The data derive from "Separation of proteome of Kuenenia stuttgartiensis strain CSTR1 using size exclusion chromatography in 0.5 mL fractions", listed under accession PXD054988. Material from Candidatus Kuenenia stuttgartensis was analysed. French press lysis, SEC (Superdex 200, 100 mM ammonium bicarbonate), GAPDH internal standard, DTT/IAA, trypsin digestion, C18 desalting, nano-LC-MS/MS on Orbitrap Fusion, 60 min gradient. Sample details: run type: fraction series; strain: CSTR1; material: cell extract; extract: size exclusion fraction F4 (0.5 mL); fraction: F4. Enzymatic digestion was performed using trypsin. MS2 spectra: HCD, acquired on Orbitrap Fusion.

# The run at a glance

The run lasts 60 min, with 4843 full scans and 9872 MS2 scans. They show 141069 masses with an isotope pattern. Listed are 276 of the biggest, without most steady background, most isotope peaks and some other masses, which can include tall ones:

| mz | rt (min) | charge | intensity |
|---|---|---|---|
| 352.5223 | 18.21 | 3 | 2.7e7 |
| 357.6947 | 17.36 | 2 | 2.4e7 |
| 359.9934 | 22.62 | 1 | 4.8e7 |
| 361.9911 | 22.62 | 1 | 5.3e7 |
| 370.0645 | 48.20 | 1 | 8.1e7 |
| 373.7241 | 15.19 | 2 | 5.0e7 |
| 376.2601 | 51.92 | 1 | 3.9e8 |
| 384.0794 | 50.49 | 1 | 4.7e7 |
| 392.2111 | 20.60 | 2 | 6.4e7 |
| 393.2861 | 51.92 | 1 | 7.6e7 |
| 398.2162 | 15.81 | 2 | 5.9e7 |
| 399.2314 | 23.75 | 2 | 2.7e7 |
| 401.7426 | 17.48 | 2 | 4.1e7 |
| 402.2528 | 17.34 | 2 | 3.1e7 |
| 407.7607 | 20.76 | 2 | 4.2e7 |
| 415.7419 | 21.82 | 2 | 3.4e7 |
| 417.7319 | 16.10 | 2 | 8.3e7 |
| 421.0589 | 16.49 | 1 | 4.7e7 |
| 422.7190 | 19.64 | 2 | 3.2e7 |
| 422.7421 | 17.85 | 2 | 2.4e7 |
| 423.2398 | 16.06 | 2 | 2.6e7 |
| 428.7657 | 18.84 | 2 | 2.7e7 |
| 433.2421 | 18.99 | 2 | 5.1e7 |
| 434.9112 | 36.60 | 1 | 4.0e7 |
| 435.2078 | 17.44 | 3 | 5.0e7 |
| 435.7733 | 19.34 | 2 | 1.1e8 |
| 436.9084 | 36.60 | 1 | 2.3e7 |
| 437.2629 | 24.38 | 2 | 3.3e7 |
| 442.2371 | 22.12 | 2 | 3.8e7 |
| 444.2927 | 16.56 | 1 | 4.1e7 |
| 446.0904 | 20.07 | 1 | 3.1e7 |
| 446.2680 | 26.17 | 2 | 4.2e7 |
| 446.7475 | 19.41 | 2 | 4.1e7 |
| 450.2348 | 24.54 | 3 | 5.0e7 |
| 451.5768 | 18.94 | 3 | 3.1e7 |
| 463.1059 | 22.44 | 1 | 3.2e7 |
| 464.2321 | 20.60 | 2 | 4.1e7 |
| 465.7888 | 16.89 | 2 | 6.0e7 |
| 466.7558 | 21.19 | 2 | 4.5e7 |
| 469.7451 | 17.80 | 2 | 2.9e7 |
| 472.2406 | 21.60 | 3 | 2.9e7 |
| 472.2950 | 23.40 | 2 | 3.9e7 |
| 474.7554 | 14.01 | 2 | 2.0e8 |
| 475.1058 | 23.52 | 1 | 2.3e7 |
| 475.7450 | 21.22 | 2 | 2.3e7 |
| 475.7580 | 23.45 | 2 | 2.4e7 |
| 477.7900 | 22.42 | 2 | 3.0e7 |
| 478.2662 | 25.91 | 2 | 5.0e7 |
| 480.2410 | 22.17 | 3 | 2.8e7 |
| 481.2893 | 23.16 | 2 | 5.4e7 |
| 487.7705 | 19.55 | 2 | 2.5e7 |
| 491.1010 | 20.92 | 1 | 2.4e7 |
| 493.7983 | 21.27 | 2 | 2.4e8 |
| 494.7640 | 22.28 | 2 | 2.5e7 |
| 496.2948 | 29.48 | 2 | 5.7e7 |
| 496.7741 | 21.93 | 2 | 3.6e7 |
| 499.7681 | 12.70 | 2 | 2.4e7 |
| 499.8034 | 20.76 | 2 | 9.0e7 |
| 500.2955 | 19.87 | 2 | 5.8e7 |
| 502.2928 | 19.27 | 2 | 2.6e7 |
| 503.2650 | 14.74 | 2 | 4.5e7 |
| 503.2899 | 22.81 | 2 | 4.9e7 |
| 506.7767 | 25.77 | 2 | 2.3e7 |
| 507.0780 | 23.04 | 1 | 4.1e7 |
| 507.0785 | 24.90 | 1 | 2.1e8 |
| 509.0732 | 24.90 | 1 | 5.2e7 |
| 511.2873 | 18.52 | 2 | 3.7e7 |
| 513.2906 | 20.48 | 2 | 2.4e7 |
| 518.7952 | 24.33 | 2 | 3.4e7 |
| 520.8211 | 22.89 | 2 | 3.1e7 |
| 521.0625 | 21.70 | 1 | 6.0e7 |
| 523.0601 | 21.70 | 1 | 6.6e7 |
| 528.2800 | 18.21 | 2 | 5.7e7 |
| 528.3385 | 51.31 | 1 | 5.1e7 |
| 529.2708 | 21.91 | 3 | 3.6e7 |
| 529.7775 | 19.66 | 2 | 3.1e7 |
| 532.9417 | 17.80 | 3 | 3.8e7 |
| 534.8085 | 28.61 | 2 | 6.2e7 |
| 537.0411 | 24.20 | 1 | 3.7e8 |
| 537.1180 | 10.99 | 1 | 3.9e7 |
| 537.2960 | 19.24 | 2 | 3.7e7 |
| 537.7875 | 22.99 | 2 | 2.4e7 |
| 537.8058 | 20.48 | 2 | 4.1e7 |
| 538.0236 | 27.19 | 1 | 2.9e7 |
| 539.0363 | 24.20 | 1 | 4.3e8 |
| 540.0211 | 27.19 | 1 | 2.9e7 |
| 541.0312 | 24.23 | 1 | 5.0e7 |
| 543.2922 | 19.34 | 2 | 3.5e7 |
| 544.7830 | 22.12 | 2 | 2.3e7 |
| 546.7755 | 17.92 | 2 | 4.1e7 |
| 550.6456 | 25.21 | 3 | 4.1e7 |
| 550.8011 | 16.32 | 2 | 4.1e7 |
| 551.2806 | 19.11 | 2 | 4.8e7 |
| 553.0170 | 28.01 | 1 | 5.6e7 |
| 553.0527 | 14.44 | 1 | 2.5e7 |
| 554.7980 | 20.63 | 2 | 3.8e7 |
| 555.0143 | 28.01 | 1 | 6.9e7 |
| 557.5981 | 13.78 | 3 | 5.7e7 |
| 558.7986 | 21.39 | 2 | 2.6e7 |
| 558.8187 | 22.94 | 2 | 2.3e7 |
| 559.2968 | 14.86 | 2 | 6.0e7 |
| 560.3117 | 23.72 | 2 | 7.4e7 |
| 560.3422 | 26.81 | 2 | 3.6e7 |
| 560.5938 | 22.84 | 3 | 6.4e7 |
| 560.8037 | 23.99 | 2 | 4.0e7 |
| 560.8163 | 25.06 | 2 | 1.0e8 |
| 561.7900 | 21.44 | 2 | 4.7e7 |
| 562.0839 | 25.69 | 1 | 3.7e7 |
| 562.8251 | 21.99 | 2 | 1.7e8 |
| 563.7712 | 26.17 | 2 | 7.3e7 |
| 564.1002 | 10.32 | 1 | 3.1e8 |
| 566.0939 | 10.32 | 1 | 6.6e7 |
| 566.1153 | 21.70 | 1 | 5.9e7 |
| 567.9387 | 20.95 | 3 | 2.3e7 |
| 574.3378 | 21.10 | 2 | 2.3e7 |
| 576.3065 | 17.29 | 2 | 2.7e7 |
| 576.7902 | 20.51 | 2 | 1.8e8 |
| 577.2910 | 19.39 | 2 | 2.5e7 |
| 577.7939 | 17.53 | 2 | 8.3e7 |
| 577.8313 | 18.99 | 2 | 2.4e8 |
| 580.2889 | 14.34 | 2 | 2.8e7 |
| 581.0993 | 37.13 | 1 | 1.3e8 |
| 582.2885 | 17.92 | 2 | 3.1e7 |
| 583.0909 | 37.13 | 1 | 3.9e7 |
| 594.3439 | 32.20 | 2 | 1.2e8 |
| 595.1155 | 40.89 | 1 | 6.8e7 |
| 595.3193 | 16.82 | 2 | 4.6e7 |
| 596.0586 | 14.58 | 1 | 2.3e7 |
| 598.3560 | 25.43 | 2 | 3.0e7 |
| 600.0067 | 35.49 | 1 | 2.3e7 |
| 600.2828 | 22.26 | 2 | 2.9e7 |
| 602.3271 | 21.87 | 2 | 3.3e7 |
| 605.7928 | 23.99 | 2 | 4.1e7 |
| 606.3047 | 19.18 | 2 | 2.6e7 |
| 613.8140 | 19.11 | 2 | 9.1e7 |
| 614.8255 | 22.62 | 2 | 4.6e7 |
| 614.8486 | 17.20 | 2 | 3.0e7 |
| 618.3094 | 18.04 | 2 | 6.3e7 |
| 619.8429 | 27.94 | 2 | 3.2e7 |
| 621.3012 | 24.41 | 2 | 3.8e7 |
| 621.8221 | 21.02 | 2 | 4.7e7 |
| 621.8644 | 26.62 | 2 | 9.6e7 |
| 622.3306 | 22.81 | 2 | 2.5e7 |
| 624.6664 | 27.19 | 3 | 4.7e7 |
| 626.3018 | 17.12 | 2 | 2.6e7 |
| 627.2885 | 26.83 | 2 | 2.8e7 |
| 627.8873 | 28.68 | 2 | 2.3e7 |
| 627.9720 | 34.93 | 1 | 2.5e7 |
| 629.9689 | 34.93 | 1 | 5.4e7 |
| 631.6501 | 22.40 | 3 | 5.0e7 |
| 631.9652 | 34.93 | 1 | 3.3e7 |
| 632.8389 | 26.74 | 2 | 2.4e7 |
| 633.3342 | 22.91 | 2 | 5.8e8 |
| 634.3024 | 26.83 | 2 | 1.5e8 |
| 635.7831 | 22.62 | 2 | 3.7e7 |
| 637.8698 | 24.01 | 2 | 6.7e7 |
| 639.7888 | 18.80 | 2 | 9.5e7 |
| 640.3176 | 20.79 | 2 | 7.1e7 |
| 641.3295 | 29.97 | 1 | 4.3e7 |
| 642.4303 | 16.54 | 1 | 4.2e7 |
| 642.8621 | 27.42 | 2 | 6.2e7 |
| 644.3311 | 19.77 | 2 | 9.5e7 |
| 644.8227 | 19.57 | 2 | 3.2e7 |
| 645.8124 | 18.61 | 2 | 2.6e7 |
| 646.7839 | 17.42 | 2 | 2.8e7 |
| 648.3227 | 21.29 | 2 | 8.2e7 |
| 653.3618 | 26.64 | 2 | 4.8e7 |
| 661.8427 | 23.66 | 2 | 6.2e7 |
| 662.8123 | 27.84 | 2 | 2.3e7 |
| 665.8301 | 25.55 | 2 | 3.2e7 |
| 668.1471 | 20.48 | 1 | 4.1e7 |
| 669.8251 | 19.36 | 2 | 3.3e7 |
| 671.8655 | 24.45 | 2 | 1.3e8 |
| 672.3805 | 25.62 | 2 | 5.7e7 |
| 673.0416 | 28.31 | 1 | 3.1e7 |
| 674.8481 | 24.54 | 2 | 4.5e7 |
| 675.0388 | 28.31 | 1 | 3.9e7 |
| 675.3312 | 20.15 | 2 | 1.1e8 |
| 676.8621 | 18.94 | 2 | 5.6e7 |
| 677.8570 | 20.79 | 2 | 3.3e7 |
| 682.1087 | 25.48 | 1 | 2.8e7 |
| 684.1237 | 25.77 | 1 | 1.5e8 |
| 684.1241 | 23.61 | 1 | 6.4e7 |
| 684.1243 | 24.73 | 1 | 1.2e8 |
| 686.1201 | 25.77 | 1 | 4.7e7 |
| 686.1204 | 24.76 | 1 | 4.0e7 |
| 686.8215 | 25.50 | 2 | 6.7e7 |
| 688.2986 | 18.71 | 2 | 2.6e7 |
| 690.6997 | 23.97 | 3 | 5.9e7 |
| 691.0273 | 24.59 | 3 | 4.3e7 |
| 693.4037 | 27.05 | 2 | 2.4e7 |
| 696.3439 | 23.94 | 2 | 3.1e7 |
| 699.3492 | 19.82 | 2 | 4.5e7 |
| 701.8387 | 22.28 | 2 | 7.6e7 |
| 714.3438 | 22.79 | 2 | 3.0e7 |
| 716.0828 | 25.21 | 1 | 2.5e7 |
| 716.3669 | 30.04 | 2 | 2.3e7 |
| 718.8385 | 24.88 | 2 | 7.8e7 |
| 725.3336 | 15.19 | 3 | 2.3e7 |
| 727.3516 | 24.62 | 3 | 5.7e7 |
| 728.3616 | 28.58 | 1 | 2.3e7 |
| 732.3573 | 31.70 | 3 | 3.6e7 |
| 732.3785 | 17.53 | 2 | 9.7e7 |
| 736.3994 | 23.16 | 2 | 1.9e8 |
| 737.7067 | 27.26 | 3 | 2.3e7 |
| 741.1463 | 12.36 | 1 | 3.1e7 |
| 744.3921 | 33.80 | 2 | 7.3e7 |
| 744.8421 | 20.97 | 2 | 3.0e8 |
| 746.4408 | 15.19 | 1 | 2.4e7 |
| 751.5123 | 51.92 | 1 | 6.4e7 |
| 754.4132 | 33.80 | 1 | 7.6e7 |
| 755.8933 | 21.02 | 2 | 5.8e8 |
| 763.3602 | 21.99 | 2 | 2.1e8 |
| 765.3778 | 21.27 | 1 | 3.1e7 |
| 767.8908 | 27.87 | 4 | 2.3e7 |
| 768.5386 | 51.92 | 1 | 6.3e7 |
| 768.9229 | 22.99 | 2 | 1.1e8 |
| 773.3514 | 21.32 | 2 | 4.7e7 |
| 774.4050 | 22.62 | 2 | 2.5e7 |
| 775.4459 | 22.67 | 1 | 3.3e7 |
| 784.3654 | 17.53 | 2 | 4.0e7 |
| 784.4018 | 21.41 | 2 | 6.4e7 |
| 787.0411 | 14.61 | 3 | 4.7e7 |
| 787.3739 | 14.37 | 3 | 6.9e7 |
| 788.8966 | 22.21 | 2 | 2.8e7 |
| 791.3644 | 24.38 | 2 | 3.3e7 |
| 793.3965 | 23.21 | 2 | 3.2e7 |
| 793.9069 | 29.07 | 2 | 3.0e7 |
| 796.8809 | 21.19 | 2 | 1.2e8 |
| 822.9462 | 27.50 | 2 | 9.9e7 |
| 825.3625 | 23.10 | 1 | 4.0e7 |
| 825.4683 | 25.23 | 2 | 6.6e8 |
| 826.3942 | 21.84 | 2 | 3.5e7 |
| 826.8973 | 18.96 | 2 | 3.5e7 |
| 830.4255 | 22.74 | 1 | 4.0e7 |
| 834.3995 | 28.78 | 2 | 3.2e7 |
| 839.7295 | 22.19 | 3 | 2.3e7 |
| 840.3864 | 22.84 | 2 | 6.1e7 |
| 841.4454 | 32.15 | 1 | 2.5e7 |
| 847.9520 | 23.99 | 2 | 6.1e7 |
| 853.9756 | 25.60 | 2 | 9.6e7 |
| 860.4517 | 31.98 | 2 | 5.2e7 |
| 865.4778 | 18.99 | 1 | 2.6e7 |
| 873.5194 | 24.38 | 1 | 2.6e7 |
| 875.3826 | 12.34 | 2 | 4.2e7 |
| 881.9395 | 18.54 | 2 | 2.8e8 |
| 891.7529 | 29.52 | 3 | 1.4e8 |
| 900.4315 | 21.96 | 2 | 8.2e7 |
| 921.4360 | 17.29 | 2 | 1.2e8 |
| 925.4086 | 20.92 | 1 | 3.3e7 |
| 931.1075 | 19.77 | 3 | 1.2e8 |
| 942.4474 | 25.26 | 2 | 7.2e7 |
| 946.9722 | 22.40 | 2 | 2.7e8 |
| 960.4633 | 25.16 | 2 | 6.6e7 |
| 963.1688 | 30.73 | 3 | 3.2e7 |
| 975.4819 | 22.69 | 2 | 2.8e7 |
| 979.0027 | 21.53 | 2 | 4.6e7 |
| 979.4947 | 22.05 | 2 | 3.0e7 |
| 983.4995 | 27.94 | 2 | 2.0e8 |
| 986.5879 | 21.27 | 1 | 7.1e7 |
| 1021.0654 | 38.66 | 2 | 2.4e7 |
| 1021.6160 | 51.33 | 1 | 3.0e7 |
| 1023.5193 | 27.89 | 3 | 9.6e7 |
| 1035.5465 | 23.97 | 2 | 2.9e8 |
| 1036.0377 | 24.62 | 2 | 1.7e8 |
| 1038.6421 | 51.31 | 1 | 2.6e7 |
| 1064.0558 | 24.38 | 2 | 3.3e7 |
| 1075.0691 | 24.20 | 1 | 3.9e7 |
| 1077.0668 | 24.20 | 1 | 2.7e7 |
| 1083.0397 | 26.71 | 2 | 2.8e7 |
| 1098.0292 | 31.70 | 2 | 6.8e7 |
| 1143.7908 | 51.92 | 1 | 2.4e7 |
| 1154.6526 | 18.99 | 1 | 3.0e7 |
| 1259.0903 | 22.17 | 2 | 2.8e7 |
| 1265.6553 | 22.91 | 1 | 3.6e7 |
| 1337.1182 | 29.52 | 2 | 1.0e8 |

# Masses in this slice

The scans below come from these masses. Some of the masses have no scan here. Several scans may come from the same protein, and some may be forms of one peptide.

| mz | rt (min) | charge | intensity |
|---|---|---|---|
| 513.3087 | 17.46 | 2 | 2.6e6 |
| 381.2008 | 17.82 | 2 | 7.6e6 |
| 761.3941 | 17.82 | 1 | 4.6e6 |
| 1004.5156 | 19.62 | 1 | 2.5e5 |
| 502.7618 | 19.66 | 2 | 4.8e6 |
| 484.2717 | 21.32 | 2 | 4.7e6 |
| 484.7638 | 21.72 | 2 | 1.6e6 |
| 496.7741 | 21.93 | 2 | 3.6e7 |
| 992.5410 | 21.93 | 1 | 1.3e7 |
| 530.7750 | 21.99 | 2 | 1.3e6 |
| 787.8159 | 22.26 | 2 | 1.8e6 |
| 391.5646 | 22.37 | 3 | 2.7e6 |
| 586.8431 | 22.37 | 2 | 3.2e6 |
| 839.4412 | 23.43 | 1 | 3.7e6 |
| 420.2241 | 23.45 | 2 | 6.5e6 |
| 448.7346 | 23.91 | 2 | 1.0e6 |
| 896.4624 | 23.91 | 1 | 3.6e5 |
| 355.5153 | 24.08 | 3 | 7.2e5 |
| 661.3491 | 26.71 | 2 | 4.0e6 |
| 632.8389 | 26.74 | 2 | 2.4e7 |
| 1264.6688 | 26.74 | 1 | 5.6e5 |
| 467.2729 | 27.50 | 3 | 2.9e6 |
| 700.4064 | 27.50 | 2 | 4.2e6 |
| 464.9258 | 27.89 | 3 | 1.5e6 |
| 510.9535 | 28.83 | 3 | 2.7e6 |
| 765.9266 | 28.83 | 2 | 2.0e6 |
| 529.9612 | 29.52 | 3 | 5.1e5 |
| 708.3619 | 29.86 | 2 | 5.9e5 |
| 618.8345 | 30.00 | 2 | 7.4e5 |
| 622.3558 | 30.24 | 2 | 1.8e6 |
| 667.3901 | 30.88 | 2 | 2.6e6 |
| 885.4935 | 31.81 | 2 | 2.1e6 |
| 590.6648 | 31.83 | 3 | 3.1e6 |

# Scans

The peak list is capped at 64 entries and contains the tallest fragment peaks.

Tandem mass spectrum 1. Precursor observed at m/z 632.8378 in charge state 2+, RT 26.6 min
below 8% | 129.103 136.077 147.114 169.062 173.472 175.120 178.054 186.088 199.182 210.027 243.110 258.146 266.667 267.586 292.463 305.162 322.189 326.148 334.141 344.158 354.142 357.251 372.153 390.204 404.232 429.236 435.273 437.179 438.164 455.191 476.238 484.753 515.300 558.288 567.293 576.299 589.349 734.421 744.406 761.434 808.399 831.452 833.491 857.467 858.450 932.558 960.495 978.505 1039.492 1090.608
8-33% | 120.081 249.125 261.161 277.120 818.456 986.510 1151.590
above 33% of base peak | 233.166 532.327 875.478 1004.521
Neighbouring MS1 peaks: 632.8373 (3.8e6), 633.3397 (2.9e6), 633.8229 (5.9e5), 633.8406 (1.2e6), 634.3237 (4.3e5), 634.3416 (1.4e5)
Putative peptide: LFEGGQTPLFR (confidence 99%)
Source protein: Large ribosomal subunit protein uL15 (rplO, Q1Q158, Kuenenia stuttgartiensis)
Marked peaks:
175.12  y1
322.19  y2
435.27  y3
532.33  y4
761.43  y6
818.46  y7
875.48  y8
1004.52  y9
1151.59  y10
576.30  y10^2+
261.16  b2
390.20  b3
305.16  y2-17
515.30  y4-17
744.41  y6-17
857.47  y8-18
858.45  y8-17
429.24  y8-18^2+
986.51  y9-18
567.29  y10-18^2+
233.17  a2
186.09  int. GQ
243.11  int. GGQ
249.13  int. FE-28
277.12  int. FE
334.14  int. FEG
344.16  int. GGQT
372.15  int. EGGQ
120.08  imm. F

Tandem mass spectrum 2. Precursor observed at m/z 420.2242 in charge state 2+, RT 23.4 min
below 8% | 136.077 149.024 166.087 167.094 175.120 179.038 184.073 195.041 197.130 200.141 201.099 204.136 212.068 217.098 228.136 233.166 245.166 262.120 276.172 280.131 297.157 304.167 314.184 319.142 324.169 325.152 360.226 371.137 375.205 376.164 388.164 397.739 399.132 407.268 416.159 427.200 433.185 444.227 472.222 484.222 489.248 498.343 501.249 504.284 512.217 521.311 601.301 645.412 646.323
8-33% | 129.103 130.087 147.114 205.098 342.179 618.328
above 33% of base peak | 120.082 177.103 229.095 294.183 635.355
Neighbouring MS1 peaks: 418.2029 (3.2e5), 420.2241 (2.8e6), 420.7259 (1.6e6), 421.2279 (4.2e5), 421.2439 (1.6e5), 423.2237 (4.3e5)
Putative peptide: GFNNIFK (confidence 99%)
Source protein: Large ribosomal subunit protein uL15 (rplO, Q1Q158, Kuenenia stuttgartiensis)
Marked peaks:
147.11  y1
294.18  y2
407.27  y3
521.31  y4
635.36  y5
205.10  b2
319.14  b3
433.19  b4
129.10  y1-18
130.09  y1-17
276.17  y2-18
504.28  y4-17
618.33  y5-17
416.16  b4-17
177.10  a2
200.14  int. NI-28
201.10  int. NN-28
228.14  int. NI
229.10  int. NN
262.12  int. FN
342.18  int. NNI
375.21  int. NIF
376.16  int. FNN
489.25  int. FNNI
120.08  imm. F

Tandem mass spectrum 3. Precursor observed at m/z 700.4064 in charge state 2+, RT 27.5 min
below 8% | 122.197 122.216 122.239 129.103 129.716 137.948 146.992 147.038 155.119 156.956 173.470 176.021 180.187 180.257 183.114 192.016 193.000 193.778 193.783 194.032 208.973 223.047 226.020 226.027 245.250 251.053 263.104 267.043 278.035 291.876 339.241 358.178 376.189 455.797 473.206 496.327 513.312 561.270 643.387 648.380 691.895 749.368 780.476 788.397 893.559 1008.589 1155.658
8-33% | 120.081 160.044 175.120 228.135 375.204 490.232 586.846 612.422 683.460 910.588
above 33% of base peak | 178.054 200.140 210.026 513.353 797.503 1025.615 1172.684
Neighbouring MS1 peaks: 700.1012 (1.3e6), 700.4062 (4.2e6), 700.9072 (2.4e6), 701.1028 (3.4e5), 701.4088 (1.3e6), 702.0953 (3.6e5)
Putative peptide: NLFDLNAVPIKR (confidence 99%)
Source protein: Large ribosomal subunit protein uL15 (rplO, Q1Q158, Kuenenia stuttgartiensis)
Marked peaks:
175.12  y1
513.35  y4
612.42  y5
683.46  y6
797.50  y7
910.59  y8
455.80  y8^2+
1025.62  y9
513.31  y9^2+
1172.68  y10
586.85  y10^2+
643.39  y11^2+
228.14  b2
375.20  b3
490.23  b4
788.40  b7
496.33  y4-17
780.48  y7-17
893.56  y8-17
1008.59  y9-17
1155.66  y10-17
358.18  b3-17
473.21  b4-17
200.14  a2
691.90  prec-17^2+
263.10  int. FD
339.24  int. PIK
376.19  int. LFD
120.08  imm. F

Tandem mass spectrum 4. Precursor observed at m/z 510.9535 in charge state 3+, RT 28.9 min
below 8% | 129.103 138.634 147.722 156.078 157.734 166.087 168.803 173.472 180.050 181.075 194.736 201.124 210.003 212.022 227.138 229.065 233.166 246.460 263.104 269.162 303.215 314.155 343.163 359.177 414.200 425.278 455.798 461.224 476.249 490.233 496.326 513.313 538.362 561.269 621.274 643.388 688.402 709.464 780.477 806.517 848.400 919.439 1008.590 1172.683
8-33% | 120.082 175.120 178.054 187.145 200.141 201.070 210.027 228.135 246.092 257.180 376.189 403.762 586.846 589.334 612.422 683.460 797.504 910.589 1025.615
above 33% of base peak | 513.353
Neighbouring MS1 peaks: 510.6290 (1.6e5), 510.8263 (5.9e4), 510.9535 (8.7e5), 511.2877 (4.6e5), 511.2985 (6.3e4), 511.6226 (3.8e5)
Compared with scan 3, the neutral mass is about 131.04 Da heavier. The peaks in common include that scan's y7, y8, y8^2+, y9, y9^2+, y10, y10^2+ and y11^2+. Shifted by that mass: that scan's b2 to 359.18 (b3 here), b4 to 621.27 (b5 here), b7 to 919.44 (b8 here).
Putative peptide: MNLFDLNAVPIKR (confidence 99%)
Source protein: Large ribosomal subunit protein uL15 (rplO, Q1Q158, Kuenenia stuttgartiensis)
Marked peaks:
175.12  y1
303.22  y2
513.35  y4
257.18  y4^2+
612.42  y5
683.46  y6
797.50  y7
910.59  y8
455.80  y8^2+
1025.62  y9
513.31  y9^2+
1172.68  y10
586.85  y10^2+
643.39  y11^2+
246.09  b2
359.18  b3
621.27  b5
848.40  b7
919.44  b8
200.14  y3-17^2+
496.33  y4-17
780.48  y7-17
1008.59  y9-17
229.07  b2-17
228.14  int. NL
263.10  int. FD
343.16  int. DLN
376.19  int. LFD
414.20  int. DLNA
490.23  int. NLFD
120.08  imm. F

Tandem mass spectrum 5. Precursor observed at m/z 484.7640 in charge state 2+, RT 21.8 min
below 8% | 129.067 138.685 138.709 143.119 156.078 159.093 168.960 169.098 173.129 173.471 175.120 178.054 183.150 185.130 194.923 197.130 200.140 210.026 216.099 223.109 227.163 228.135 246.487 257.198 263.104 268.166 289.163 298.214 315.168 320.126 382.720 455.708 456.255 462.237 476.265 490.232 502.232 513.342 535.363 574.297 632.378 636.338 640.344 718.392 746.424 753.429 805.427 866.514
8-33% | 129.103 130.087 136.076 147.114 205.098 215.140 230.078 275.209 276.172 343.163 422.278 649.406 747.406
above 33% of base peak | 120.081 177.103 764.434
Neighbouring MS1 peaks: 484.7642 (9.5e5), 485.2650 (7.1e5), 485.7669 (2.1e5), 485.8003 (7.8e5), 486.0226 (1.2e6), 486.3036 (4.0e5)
Relative to scan 2, the neutral mass is about 129.08 Da heavier. The peaks in common include scan 2's b2 and y1. Moved by the same mass: scan 2's y5 to 764.43 (y6 here).
Putative peptide: GFN(+0.98)NIFKK (confidence 99%)
Source protein: Large ribosomal subunit protein uL15 (rplO, Q1Q158, Kuenenia stuttgartiensis)
Marked peaks:
147.11  y1
275.21  y2
422.28  y3
535.36  y4
649.41  y5
764.43  y6
382.72  y6^2+
456.26  y7^2+
205.10  b2
320.13  b3
129.10  y1-18
130.09  y1-17
257.20  y2-18
632.38  y5-17
747.41  y6-17
177.10  a2
200.14  int. NI-28
228.14  int. NI
230.08  int. N(+0.98)N
263.10  int. FN(+0.98)
276.17  int. FK
343.16  int. N(+0.98)NI
490.23  int. FN(+0.98)NI
120.08  imm. F

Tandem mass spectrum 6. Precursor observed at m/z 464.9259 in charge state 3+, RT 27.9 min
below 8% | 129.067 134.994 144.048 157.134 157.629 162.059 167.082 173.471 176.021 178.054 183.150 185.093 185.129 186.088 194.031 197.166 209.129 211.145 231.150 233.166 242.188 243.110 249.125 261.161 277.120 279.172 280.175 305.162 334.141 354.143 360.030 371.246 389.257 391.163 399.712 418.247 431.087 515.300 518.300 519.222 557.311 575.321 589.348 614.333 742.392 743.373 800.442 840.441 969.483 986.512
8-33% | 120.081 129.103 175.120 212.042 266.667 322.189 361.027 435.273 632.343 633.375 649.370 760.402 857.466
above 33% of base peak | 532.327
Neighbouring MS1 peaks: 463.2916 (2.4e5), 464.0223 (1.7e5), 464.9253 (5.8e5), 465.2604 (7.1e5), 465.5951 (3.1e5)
Compared with scan 1, this peptide measures about 128.09 Da heavier. Recurring here: that scan's y1, y2, y3 and y4. Moved by the same mass: that scan's b2 to 389.26 (b3 here), b3 to 518.30 (b4 here).
Putative peptide: KLFEGGQTPLFR (confidence 99%)
Source protein: Large ribosomal subunit protein uL15 (rplO, Q1Q158, Kuenenia stuttgartiensis)
Marked peaks:
175.12  y1
322.19  y2
435.27  y3
532.33  y4
266.67  y4^2+
633.38  y5
242.19  b2
389.26  b3
518.30  b4
575.32  b5
632.34  b6
760.40  b7
305.16  y2-17
418.25  y3-17
515.30  y4-17
800.44  y7-18
857.47  y8-18
986.51  y9-18
371.25  b3-18
557.31  b5-18
614.33  b6-18
742.39  b7-18
743.37  b7-17
183.15  int. PL-28
186.09  int. GQ
211.15  int. PL
233.17  int. LF-28
243.11  int. GGQ
249.13  int. FE-28
261.16  int. LF
277.12  int. FE
334.14  int. FEG
391.16  int. FEGG
120.08  imm. F

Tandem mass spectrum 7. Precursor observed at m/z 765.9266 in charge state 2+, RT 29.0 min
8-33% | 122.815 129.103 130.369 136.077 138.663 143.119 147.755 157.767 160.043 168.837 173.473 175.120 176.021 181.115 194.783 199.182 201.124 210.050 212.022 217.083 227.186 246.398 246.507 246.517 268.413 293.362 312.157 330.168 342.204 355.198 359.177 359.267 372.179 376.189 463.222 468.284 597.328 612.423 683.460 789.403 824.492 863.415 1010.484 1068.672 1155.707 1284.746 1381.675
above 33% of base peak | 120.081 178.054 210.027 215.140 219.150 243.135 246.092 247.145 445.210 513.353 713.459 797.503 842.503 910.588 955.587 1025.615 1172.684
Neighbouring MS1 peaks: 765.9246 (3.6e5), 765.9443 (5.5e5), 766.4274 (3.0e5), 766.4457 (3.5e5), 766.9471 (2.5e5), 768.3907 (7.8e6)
The same neutral mass as scan 4, at another charge and at about the same time. Shared peaks include scan 4's y1, y4, y5, y6, y7, y8, y9 and y10.
Putative peptide: MNLFDLNAVPIKR (confidence 99%)
Source protein: Large ribosomal subunit protein uL15 (rplO, Q1Q158, Kuenenia stuttgartiensis)
Marked peaks:
175.12  y1
513.35  y4
612.42  y5
683.46  y6
797.50  y7
910.59  y8
1025.62  y9
1172.68  y10
246.09  b2
359.18  b3
376.19  int. LFD
120.08  imm. F

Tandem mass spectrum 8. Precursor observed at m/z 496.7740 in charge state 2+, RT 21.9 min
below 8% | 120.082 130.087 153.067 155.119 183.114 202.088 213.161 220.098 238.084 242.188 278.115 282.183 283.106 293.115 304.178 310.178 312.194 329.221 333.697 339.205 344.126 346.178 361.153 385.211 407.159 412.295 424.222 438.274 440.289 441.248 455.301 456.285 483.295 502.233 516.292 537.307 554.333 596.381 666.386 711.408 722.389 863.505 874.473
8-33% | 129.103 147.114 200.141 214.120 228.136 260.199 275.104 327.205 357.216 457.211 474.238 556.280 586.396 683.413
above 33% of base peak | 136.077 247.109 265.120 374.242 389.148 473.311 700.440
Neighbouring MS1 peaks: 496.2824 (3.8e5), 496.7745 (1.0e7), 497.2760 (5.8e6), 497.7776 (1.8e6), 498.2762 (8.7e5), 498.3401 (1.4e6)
Putative peptide: EYNIVNLK (confidence 99%)
Source protein: Large ribosomal subunit protein uL15 (rplO, Q1Q158, Kuenenia stuttgartiensis)
Marked peaks:
147.11  y1
260.20  y2
374.24  y3
473.31  y4
586.40  y5
700.44  y6
863.51  y7
293.12  b2
407.16  b3
129.10  y1-18
130.09  y1-17
242.19  y2-18
357.22  y3-17
455.30  y4-18
456.29  y4-17
683.41  y6-17
275.10  b2-18
389.15  b3-18
502.23  b4-18
265.12  a2
200.14  int. NI-28
213.16  int. IV
214.12  int. VN
228.14  int. NI
278.12  int. YN
327.21  int. NIV
440.29  int. IVNL
441.25  int. NIVN
136.08  imm. Y

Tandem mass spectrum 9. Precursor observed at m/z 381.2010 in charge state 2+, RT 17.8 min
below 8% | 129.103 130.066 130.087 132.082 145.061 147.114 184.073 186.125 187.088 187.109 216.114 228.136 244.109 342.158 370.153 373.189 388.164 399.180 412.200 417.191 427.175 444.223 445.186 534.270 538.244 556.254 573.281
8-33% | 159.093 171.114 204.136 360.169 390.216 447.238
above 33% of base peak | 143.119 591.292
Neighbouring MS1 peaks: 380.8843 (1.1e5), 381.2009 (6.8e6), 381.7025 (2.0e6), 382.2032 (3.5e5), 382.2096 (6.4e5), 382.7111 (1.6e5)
Putative peptide: GIGSGWGK (confidence 95%)
Source protein: Large ribosomal subunit protein uL15 (rplO, Q1Q158, Kuenenia stuttgartiensis)
Marked peaks:
147.11  y1
204.14  y2
390.22  y3
447.24  y4
534.27  y5
591.29  y6
171.11  b2
228.14  b3
129.10  y1-18
130.09  y1-17
186.13  y2-18
187.11  y2-17
373.19  y3-17
573.28  y6-18
143.12  a2
145.06  int. GS
216.11  int. GW-28
244.11  int. GW
388.16  int. GSGW
159.09  imm. W

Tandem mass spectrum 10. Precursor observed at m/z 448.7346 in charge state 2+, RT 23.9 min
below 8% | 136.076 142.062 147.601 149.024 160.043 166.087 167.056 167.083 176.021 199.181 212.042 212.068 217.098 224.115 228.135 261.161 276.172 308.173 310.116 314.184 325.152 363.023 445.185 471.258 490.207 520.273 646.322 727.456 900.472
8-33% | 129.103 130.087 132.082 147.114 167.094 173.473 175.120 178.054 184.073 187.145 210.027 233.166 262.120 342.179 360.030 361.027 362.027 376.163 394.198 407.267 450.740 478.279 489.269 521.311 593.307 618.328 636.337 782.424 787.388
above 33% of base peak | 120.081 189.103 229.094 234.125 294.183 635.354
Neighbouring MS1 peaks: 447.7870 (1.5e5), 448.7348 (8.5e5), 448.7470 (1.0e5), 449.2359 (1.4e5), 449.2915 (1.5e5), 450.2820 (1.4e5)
Relative to scan 2, the neutral mass is about 57.02 Da heavier. Shared peaks include scan 2's y1, y2, y3, y4 and y5. Moved by the same mass: scan 2's b2 to 262.12, b3 to 376.16, b4 to 490.21.
Putative peptide: (+57.02)-GFNNIFK (confidence 85%) / something else (confidence 15%)
Source protein: Large ribosomal subunit protein uL15 (rplO, Q1Q158, Kuenenia stuttgartiensis)
Marked peaks:
147.11  y1
294.18  y2
407.27  y3
521.31  y4
261.16  y4^2+
635.35  y5
782.42  y6
262.12  b2
376.16  b3
490.21  b4
129.10  y1-18
130.09  y1-17
276.17  y2-18
618.33  y5-17
234.13  a2
342.18  int. NNI
120.08  imm. F

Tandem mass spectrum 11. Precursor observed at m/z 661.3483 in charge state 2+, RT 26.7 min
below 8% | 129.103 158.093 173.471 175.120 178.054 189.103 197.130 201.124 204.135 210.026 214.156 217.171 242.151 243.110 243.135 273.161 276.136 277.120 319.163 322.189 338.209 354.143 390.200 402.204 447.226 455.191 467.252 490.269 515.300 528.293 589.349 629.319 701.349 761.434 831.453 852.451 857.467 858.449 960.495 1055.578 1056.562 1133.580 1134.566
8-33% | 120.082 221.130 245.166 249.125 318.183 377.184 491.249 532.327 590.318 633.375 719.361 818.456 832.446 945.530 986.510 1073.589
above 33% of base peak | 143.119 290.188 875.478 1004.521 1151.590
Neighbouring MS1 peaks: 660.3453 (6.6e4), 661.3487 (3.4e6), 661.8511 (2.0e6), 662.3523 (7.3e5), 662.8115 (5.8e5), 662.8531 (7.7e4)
Relative to scan 1, the neutral mass is about 57.02 Da heavier. Shared peaks include scan 1's y1, y2, y4, y6, y7, y8, y9 and y10. Moved by the same mass: scan 1's b2 to 318.18, b3 to 447.23.
Putative peptide: (+57.02)-LFEGGQTPLFR (confidence 80%) / something else (confidence 20%)
Source protein: Large ribosomal subunit protein uL15 (rplO, Q1Q158, Kuenenia stuttgartiensis), if the peptide is right
Marked peaks:
175.12  y1
322.19  y2
532.33  y4
633.38  y5
761.43  y6
818.46  y7
875.48  y8
1004.52  y9
1151.59  y10
318.18  b2
447.23  b3
158.09  y1-17
515.30  y4-17
857.47  y8-18
858.45  y8-17
986.51  y9-18
1133.58  y10-18
1134.57  y10-17
143.12  a1
290.19  a2
243.11  int. GGQ
249.13  int. FE-28
277.12  int. FE
120.08  imm. F

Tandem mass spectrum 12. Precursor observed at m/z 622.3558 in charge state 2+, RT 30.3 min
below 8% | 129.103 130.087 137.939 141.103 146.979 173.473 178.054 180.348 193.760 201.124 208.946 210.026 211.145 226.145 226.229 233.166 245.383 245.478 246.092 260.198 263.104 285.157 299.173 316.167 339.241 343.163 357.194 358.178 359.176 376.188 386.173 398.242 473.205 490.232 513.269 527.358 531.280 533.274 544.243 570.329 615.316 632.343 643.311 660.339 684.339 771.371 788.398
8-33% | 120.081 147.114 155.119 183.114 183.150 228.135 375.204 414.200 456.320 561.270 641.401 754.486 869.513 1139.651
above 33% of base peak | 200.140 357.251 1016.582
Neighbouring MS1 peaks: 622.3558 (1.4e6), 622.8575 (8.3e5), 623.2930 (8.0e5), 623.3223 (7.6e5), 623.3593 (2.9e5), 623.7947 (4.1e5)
Compared with scan 3, the neutral mass is about 156.10 Da lighter. Shared peaks include that scan's b2, b3, b4 and b7. Shifted by that mass: scan 3's y4 to 357.25 (y3 here), y5 to 456.32 (y4 here), y6 to 527.36 (y5 here), y7 to 641.40 (y6 here), y8 to 754.49 (y7 here).
Putative peptide: NLFDLNAVPIK (confidence 99%)
Source protein: Large ribosomal subunit protein uL15 (rplO, Q1Q158, Kuenenia stuttgartiensis)
Marked peaks:
147.11  y1
260.20  y2
357.25  y3
456.32  y4
527.36  y5
641.40  y6
754.49  y7
869.51  y8
1016.58  y9
228.14  b2
375.20  b3
490.23  b4
788.40  b7
129.10  y1-18
130.09  y1-17
339.24  y3-18
357.19  b3-18
358.18  b3-17
473.21  b4-17
771.37  b7-17
200.14  a2
183.15  int. PI-28
211.15  int. PI
263.10  int. FD
285.16  int. NAV
299.17  int. LNA
343.16  int. DLN
376.19  int. LFD
398.24  int. LNAV
414.20  int. DLNA
120.08  imm. F

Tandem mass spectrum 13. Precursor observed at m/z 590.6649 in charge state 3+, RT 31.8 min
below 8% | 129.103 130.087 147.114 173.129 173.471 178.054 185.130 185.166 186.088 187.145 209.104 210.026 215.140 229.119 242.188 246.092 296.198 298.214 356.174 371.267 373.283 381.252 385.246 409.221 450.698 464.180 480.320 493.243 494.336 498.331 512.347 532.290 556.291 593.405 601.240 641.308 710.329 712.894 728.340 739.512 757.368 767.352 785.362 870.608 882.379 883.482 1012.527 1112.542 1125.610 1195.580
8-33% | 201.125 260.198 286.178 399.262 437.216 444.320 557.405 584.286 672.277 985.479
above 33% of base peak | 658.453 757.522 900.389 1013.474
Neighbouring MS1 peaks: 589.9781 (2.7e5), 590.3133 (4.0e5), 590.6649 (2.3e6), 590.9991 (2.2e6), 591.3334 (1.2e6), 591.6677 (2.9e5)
Putative peptide: DIAHFGSGDIVTIAILK (confidence 99%)
Source protein: Large ribosomal subunit protein uL15 (rplO, Q1Q158, Kuenenia stuttgartiensis)
Marked peaks:
147.11  y1
260.20  y2
373.28  y3
187.15  y3^2+
444.32  y4
557.41  y5
658.45  y6
757.52  y7
870.61  y8
229.12  b2
437.22  b4
584.29  b5
641.31  b6
728.34  b7
785.36  b8
900.39  b9
450.70  b9^2+
1013.47  b10
1112.54  b11
129.10  y1-18
130.09  y1-17
242.19  y2-18
739.51  y7-18
710.33  b7-18
767.35  b8-18
882.38  b9-18
1195.58  b12-18
201.13  a2
409.22  a4
556.29  a5
757.37  a8
985.48  a10
185.13  int. IA
209.10  int. AH
215.14  int. TI
286.18  int. TIA
298.21  int. IAI
356.17  int. AHF
385.25  int. VTIA
399.26  int. TIAI
Likely interfering peptide: MNVGQILETHLGWAAK, charge 3, m/z 589.98; its peaks: b2 246.09, y5 532.29, y8 883.48, y9 1012.53, y10 1125.61

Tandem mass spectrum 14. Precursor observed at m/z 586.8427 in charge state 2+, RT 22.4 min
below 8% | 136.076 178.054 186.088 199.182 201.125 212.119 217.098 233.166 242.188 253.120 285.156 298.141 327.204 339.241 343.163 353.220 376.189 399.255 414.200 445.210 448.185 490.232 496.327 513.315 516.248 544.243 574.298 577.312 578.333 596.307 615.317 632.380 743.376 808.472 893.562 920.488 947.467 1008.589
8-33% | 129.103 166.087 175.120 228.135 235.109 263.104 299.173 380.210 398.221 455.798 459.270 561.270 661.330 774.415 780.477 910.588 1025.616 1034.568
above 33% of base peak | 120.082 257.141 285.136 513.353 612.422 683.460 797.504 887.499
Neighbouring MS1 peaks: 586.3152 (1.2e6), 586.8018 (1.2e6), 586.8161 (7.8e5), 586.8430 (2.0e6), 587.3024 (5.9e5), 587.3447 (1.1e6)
Against scan 3, the neutral mass is about 227.13 Da lighter. Recurring here: that scan's y4, y5, y6, y7, y8, y8^2+, y9 and y9^2+. Shifted by that mass: that scan's b4 to 263.10 (b2 here), b7 to 561.27 (b5 here).
Putative peptide: FDLNAVPIKR (confidence 99%)
Source protein: Large ribosomal subunit protein uL15 (rplO, Q1Q158, Kuenenia stuttgartiensis)
Marked peaks:
175.12  y1
513.35  y4
612.42  y5
683.46  y6
797.50  y7
399.26  y7^2+
910.59  y8
455.80  y8^2+
1025.62  y9
513.32  y9^2+
263.10  b2
376.19  b3
490.23  b4
561.27  b5
496.33  y4-17
780.48  y7-17
893.56  y8-17
1008.59  y9-17
544.24  b5-17
235.11  a2
578.33  prec-17^2+
186.09  int. NA
228.14  int. LN
242.19  int. IK
285.16  int. NAV
299.17  int. LNA
339.24  int. PIK
343.16  int. DLN
414.20  int. DLNA
120.08  imm. F

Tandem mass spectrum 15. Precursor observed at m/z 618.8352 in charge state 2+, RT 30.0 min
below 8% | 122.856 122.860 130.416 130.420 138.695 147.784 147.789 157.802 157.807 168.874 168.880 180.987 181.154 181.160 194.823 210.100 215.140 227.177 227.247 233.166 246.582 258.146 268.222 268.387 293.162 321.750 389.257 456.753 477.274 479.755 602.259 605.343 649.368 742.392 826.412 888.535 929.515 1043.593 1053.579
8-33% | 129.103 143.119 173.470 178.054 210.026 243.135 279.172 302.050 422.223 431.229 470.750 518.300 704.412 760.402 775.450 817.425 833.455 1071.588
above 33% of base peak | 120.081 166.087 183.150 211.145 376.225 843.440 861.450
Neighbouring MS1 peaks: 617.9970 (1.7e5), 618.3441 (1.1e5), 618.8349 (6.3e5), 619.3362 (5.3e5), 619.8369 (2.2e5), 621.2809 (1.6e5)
Against scan 6, the neutral mass is about 156.10 Da lighter. Shared peaks include that scan's b3, b4 and b7. Moved by the same mass: that scan's y2 to 166.09 (y1 here), y3 to 279.17 (y2 here), y4 to 376.23 (y3 here), y5 to 477.27 (y4 here).
Putative peptide: KLFEGGQTPLF (confidence 99%)
Source protein: Large ribosomal subunit protein uL15 (rplO, Q1Q158, Kuenenia stuttgartiensis)
Marked peaks:
166.09  y1
279.17  y2
376.23  y3
477.27  y4
389.26  b3
518.30  b4
760.40  b7
861.45  b8
431.23  b8^2+
479.76  b9^2+
1071.59  b10
742.39  b7-18
843.44  b8-18
422.22  b8-18^2+
470.75  b9-18^2+
1053.58  b10-18
833.46  a8
1043.59  a10
183.15  int. PL-28
211.15  int. PL
120.08  imm. F

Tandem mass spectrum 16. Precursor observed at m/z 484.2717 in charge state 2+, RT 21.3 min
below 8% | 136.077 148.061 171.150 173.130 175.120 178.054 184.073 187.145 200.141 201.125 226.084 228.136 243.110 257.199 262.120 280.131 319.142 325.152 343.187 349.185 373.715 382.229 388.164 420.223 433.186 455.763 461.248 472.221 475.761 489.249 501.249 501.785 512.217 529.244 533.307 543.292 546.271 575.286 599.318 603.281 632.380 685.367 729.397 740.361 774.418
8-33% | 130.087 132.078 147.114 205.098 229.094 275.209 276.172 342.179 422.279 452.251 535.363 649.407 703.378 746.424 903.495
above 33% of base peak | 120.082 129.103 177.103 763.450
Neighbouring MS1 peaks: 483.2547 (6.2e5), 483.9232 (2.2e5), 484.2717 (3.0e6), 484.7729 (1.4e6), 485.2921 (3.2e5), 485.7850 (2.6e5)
Against scan 5, the neutral mass is about 0.98 Da lighter. Shared peaks include that scan's b2, y1, y2, y3, y4 and y5. Moved by the same mass, divided by the ion's charge: that scan's b3 to 319.14, y6 to 763.45, y6^2+ to 382.23, y7^2+ to 455.76.
Putative peptide: GFNNIFKK (confidence 99%)
Source protein: Large ribosomal subunit protein uL15 (rplO, Q1Q158, Kuenenia stuttgartiensis)
Marked peaks:
147.11  y1
275.21  y2
422.28  y3
535.36  y4
649.41  y5
763.45  y6
382.23  y6^2+
455.76  y7^2+
205.10  b2
319.14  b3
433.19  b4
546.27  b5
129.10  y1-18
130.09  y1-17
257.20  y2-18
632.38  y5-17
746.42  y6-17
373.72  y6-17^2+
529.24  b5-17
177.10  a2
475.76  prec-17^2+
200.14  int. NI-28
228.14  int. NI
229.09  int. NN
262.12  int. FN
276.17  int. FK
342.18  int. NNI
489.25  int. FNNI
120.08  imm. F

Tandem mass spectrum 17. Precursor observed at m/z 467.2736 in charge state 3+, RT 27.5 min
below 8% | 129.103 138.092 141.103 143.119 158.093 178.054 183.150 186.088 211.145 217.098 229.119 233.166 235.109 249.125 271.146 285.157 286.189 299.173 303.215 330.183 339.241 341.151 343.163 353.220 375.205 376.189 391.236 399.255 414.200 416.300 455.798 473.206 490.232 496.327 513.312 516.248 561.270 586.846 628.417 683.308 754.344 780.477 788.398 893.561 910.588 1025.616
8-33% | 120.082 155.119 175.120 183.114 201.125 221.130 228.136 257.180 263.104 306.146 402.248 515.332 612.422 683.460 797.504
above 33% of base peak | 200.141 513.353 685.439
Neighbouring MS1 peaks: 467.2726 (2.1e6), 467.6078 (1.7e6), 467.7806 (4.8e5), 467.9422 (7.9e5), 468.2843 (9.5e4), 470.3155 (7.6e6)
Same neutral mass as scan 3, in a different charge state and at about the same time. Recurring here: scan 3's y5, y6, y7, y8, y8^2+, y9, y9^2+ and y10^2+.
Putative peptide: NLFDLNAVPIKR (confidence 99%)
Source protein: Large ribosomal subunit protein uL15 (rplO, Q1Q158, Kuenenia stuttgartiensis)
Marked peaks:
175.12  y1
303.22  y2
416.30  y3
513.35  y4
257.18  y4^2+
612.42  y5
683.46  y6
797.50  y7
399.26  y7^2+
910.59  y8
455.80  y8^2+
1025.62  y9
513.31  y9^2+
586.85  y10^2+
228.14  b2
375.21  b3
490.23  b4
788.40  b7
158.09  y1-17
286.19  y2-17
496.33  y4-17
780.48  y7-17
893.56  y8-17
473.21  b4-17
200.14  a2
183.15  int. PI-28
186.09  int. NA
201.13  int. DL-28
211.15  int. PI
229.12  int. DL
235.11  int. FD-28
263.10  int. FD
285.16  int. NAV
299.17  int. LNA
339.24  int. PIK
343.16  int. DLN
376.19  int. LFD
414.20  int. DLNA
120.08  imm. F

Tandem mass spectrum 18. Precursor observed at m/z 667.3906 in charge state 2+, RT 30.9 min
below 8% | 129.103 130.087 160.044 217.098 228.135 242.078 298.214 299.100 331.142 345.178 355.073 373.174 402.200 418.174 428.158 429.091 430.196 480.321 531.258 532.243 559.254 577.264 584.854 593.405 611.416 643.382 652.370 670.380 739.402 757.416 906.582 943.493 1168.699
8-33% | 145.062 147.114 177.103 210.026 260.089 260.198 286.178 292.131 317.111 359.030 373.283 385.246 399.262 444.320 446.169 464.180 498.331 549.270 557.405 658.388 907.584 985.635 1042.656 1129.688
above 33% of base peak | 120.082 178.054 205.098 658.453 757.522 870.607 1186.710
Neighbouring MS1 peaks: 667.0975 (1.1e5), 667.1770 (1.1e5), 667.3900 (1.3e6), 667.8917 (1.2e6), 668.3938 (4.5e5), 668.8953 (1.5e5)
Against scan 13, this peptide measures about 436.21 Da lighter. Recurring here: that scan's y1, y2, y3, y4, y5, y6, y7 and y8. Moved by the same mass: that scan's b6 to 205.10 (b2 here), b7 to 292.13 (b3 here), b9 to 464.18 (b5 here), b10 to 577.26 (b6 here).
Putative peptide: FGSGDIVTIAILK (confidence 99%)
Source protein: Large ribosomal subunit protein uL15 (rplO, Q1Q158, Kuenenia stuttgartiensis)
Marked peaks:
147.11  y1
260.20  y2
373.28  y3
444.32  y4
557.41  y5
658.45  y6
757.52  y7
870.61  y8
985.64  y9
1042.66  y10
1129.69  y11
1186.71  y12
205.10  b2
292.13  b3
464.18  b5
577.26  b6
129.10  y1-18
130.09  y1-17
1168.70  y12-18
584.85  y12-18^2+
331.14  b4-18
446.17  b5-18
559.25  b6-18
943.49  b10-18
177.10  a2
549.27  a6
658.39  prec-18^2+
145.06  int. GS
242.08  int. SGD-18
260.09  int. SGD
286.18  int. TIA
298.21  int. IAI
317.11  int. GSGD
373.17  int. SGDI
385.25  int. VTIA
399.26  int. TIAI
120.08  imm. F

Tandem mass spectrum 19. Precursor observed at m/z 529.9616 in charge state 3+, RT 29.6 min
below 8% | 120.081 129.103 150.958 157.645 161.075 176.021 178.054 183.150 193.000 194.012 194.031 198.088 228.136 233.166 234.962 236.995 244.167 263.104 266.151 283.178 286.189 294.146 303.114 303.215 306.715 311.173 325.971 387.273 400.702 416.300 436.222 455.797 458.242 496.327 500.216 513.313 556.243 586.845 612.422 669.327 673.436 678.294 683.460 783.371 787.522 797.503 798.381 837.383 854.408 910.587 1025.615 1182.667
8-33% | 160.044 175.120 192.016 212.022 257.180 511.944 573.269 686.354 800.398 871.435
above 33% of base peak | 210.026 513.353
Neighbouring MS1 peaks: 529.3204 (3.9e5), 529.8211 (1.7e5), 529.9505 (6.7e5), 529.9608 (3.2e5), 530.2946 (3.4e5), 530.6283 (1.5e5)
Compared with scan 4, this peptide measures about 57.02 Da heavier. The peaks in common include that scan's y5, y6, y7, y8, y8^2+, y9, y9^2+ and y10^2+. Shifted by that mass: that scan's b2 to 303.11, b5 to 678.29.
Putative peptide: (+57.02)-MNLFDLNAVPIKR (confidence 70%) / something else (confidence 30%)
Source protein: Large ribosomal subunit protein uL15 (rplO, Q1Q158, Kuenenia stuttgartiensis), if the peptide is right
Marked peaks:
175.12  y1
303.22  y2
416.30  y3
513.35  y4
257.18  y4^2+
612.42  y5
306.72  y5^2+
683.46  y6
797.50  y7
910.59  y8
455.80  y8^2+
1025.62  y9
513.31  y9^2+
586.85  y10^2+
303.11  b2
678.29  b5
286.19  y2-17
496.33  y4-17
161.08  a1
228.14  int. NL
263.10  int. FD
120.08  imm. F

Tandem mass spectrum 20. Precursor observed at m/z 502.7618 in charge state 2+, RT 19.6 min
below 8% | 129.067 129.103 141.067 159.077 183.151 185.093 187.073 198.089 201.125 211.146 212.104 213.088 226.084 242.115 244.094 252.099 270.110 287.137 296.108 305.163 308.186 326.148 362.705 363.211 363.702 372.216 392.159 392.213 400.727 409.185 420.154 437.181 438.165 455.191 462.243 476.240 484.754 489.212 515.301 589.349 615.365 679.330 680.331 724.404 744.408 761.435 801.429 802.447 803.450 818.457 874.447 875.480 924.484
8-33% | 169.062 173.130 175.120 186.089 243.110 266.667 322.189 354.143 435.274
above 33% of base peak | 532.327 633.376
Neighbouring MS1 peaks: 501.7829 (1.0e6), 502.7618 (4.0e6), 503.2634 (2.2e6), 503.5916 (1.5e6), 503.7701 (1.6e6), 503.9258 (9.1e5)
Compared with scan 1, this peptide measures about 260.15 Da lighter. Recurring here: that scan's y1, y2, y3, y4, y6, y7 and y8.
Putative peptide: EGGQTPLFR (confidence 99%)
Source protein: Large ribosomal subunit protein uL15 (rplO, Q1Q158, Kuenenia stuttgartiensis)
Marked peaks:
175.12  y1
322.19  y2
435.27  y3
532.33  y4
266.67  y4^2+
633.38  y5
761.44  y6
818.46  y7
875.48  y8
187.07  b2
244.09  b3
305.16  y2-17
515.30  y4-17
615.37  y5-18
308.19  y5-18^2+
744.41  y6-17
372.22  y6-18^2+
801.43  y7-17
400.73  y7-18^2+
169.06  b2-18
226.08  b3-18
354.14  b4-18
455.19  b5-18
159.08  a2
183.15  int. PL-28
186.09  int. GQ
211.15  int. PL
243.11  int. GGQ
287.14  int. GQT

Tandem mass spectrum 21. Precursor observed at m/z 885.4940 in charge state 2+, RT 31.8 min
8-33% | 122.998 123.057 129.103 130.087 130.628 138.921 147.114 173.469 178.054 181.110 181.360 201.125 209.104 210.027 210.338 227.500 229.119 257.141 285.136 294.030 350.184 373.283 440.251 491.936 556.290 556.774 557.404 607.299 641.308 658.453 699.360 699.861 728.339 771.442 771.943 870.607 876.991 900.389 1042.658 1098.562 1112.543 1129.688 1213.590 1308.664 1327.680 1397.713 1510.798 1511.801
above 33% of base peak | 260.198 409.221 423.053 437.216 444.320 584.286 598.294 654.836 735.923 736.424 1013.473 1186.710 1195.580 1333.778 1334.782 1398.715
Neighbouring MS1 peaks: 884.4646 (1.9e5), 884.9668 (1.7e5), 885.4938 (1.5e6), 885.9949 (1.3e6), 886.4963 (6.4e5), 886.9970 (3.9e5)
Same neutral mass as scan 13, in a different charge state and at about the same time. Recurring here: that scan's b11, y1, y2, y3, y4, y5, y6 and y8.
Putative peptide: DIAHFGSGDIVTIAILK (confidence 99%)
Source protein: Large ribosomal subunit protein uL15 (rplO, Q1Q158, Kuenenia stuttgartiensis)
Marked peaks:
147.11  y1
260.20  y2
373.28  y3
444.32  y4
557.40  y5
658.45  y6
870.61  y8
1042.66  y10
1129.69  y11
1186.71  y12
1333.78  y13
735.92  y14^2+
771.44  y15^2+
229.12  b2
437.22  b4
584.29  b5
641.31  b6
728.34  b7
900.39  b9
1013.47  b10
1112.54  b11
556.77  b11^2+
1213.59  b12
607.30  b12^2+
1397.71  b14
699.36  b14^2+
1510.80  b15
129.10  y1-18
130.09  y1-17
1195.58  b12-18
598.29  b12-18^2+
1308.66  b13-18
654.84  b13-18^2+
201.13  a2
409.22  a4
556.29  a5
876.99  prec-17^2+
181.11  int. AH-28
209.10  int. AH
257.14  int. HF-28
285.14  int. HF
699.86  b14^2+ 13C
736.42  y14^2+ 13C
771.94  y15^2+ 13C
1334.78  y13 13C
1398.72  b14 13C
1511.80  b15 13C

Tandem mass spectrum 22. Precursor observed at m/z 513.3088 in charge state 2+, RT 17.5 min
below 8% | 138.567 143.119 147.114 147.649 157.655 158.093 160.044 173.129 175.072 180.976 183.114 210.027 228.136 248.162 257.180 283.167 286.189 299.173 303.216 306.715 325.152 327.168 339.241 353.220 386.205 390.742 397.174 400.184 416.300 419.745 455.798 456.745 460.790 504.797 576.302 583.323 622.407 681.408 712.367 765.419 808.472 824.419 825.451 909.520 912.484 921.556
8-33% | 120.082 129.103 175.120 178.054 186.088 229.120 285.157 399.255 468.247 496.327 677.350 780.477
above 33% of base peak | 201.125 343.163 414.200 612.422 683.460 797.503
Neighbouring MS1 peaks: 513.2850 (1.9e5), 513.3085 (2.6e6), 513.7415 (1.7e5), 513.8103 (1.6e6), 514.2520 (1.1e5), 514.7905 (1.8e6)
Compared with scan 14, this peptide measures about 147.07 Da lighter. The peaks in common include scan 14's y1, y5, y6, y7, y7^2+ and y8^2+. Shifted by that mass: that scan's b3 to 229.12 (b2 here), b4 to 343.16 (b3 here), b5 to 414.20 (b4 here).
Putative peptide: DLNAVPIKR (confidence 99%)
Source protein: Large ribosomal subunit protein uL15 (rplO, Q1Q158, Kuenenia stuttgartiensis)
Marked peaks:
175.12  y1
303.22  y2
416.30  y3
257.18  y4^2+
612.42  y5
306.72  y5^2+
683.46  y6
797.50  y7
399.26  y7^2+
455.80  y8^2+
229.12  b2
343.16  b3
414.20  b4
158.09  y1-17
286.19  y2-17
496.33  y4-17
780.48  y7-17
390.74  y7-17^2+
325.15  b3-18
397.17  b4-17
201.13  a2
386.21  a4
504.80  prec-17^2+
186.09  int. NA
228.14  int. LN
285.16  int. NAV
299.17  int. LNA
339.24  int. PIK

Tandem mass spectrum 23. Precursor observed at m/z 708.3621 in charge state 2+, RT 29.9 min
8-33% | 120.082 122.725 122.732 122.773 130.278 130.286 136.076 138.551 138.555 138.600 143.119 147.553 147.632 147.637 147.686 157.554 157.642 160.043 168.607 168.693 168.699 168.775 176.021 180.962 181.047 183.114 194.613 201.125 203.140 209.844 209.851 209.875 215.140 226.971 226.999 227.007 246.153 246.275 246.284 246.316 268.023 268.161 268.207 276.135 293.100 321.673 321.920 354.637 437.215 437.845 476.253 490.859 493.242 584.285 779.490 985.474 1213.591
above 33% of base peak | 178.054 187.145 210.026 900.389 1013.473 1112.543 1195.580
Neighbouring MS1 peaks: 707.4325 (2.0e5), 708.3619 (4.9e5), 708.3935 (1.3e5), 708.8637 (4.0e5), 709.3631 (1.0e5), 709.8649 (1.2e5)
Compared with scan 13, the neutral mass is about 354.26 Da lighter. The peaks in common include that scan's b4, b5, b9, b10 and b11. Shifted by that mass: scan 13's y5 to 203.14 (y2 here).
Putative peptide: DIAHFGSGDIVTIA (confidence 90%)
Source protein: Large ribosomal subunit protein uL15 (rplO, Q1Q158, Kuenenia stuttgartiensis)
Marked peaks:
203.14  y2
437.22  b4
584.29  b5
900.39  b9
1013.47  b10
1112.54  b11
1213.59  b12
1195.58  b12-18
201.13  a2
985.47  a10
120.08  imm. F

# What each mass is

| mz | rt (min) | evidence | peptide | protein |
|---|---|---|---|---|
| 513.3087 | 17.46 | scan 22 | DLNAVPIKR | rplO |
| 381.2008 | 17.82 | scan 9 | GIGSGWGK | rplO |
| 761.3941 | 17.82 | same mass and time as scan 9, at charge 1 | GIGSGWGK | rplO |
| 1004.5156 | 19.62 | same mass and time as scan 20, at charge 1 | EGGQTPLFR | rplO |
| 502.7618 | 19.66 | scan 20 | EGGQTPLFR | rplO |
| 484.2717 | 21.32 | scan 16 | GFNNIFKK | rplO |
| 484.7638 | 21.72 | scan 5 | GFN(+0.98)NIFKK | rplO |
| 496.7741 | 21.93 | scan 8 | EYNIVNLK | rplO |
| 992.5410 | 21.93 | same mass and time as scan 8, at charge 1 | EYNIVNLK | rplO |
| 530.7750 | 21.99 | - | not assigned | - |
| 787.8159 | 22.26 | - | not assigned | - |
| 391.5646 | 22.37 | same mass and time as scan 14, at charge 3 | FDLNAVPIKR | rplO |
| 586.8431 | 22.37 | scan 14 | FDLNAVPIKR | rplO |
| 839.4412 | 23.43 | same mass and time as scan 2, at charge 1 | GFNNIFK | rplO |
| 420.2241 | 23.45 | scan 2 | GFNNIFK | rplO |
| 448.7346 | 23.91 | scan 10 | (+57.02)-GFNNIFK | rplO |
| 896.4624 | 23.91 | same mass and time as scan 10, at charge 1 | (+57.02)-GFNNIFK | rplO |
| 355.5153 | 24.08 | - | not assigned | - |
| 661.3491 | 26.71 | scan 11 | (+57.02)-LFEGGQTPLFR (uncertain) | rplO, if the peptide is right |
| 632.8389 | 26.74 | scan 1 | LFEGGQTPLFR | rplO |
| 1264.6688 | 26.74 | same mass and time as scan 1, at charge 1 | LFEGGQTPLFR | rplO |
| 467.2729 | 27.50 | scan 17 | NLFDLNAVPIKR | rplO |
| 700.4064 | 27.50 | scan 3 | NLFDLNAVPIKR | rplO |
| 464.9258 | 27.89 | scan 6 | KLFEGGQTPLFR | rplO |
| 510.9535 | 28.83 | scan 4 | MNLFDLNAVPIKR | rplO |
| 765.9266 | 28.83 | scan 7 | MNLFDLNAVPIKR | rplO |
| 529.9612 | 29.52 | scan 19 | (+57.02)-MNLFDLNAVPIKR (uncertain) | rplO, if the peptide is right |
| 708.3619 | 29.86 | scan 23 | DIAHFGSGDIVTIA | rplO |
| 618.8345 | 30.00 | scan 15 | KLFEGGQTPLF | rplO |
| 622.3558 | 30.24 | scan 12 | NLFDLNAVPIK | rplO |
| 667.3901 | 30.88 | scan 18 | FGSGDIVTIAILK | rplO |
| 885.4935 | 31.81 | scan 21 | DIAHFGSGDIVTIAILK | rplO |
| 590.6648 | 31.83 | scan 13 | DIAHFGSGDIVTIAILK | rplO |

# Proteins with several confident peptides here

- Scans 1, 2, 3, 4, 5, 6, 7, 8, 9, 10, 12, 13, 14, 15, 16, 17, 18, 20, 21, 22 and 23: 16 peptides of Large ribosomal subunit protein uL15 (rplO, Q1Q158, Kuenenia stuttgartiensis). These scans cover residues 1-13, 22-29, 48-59 and 65-97 of its 147 residues. Scans 11 and 19 may belong here too.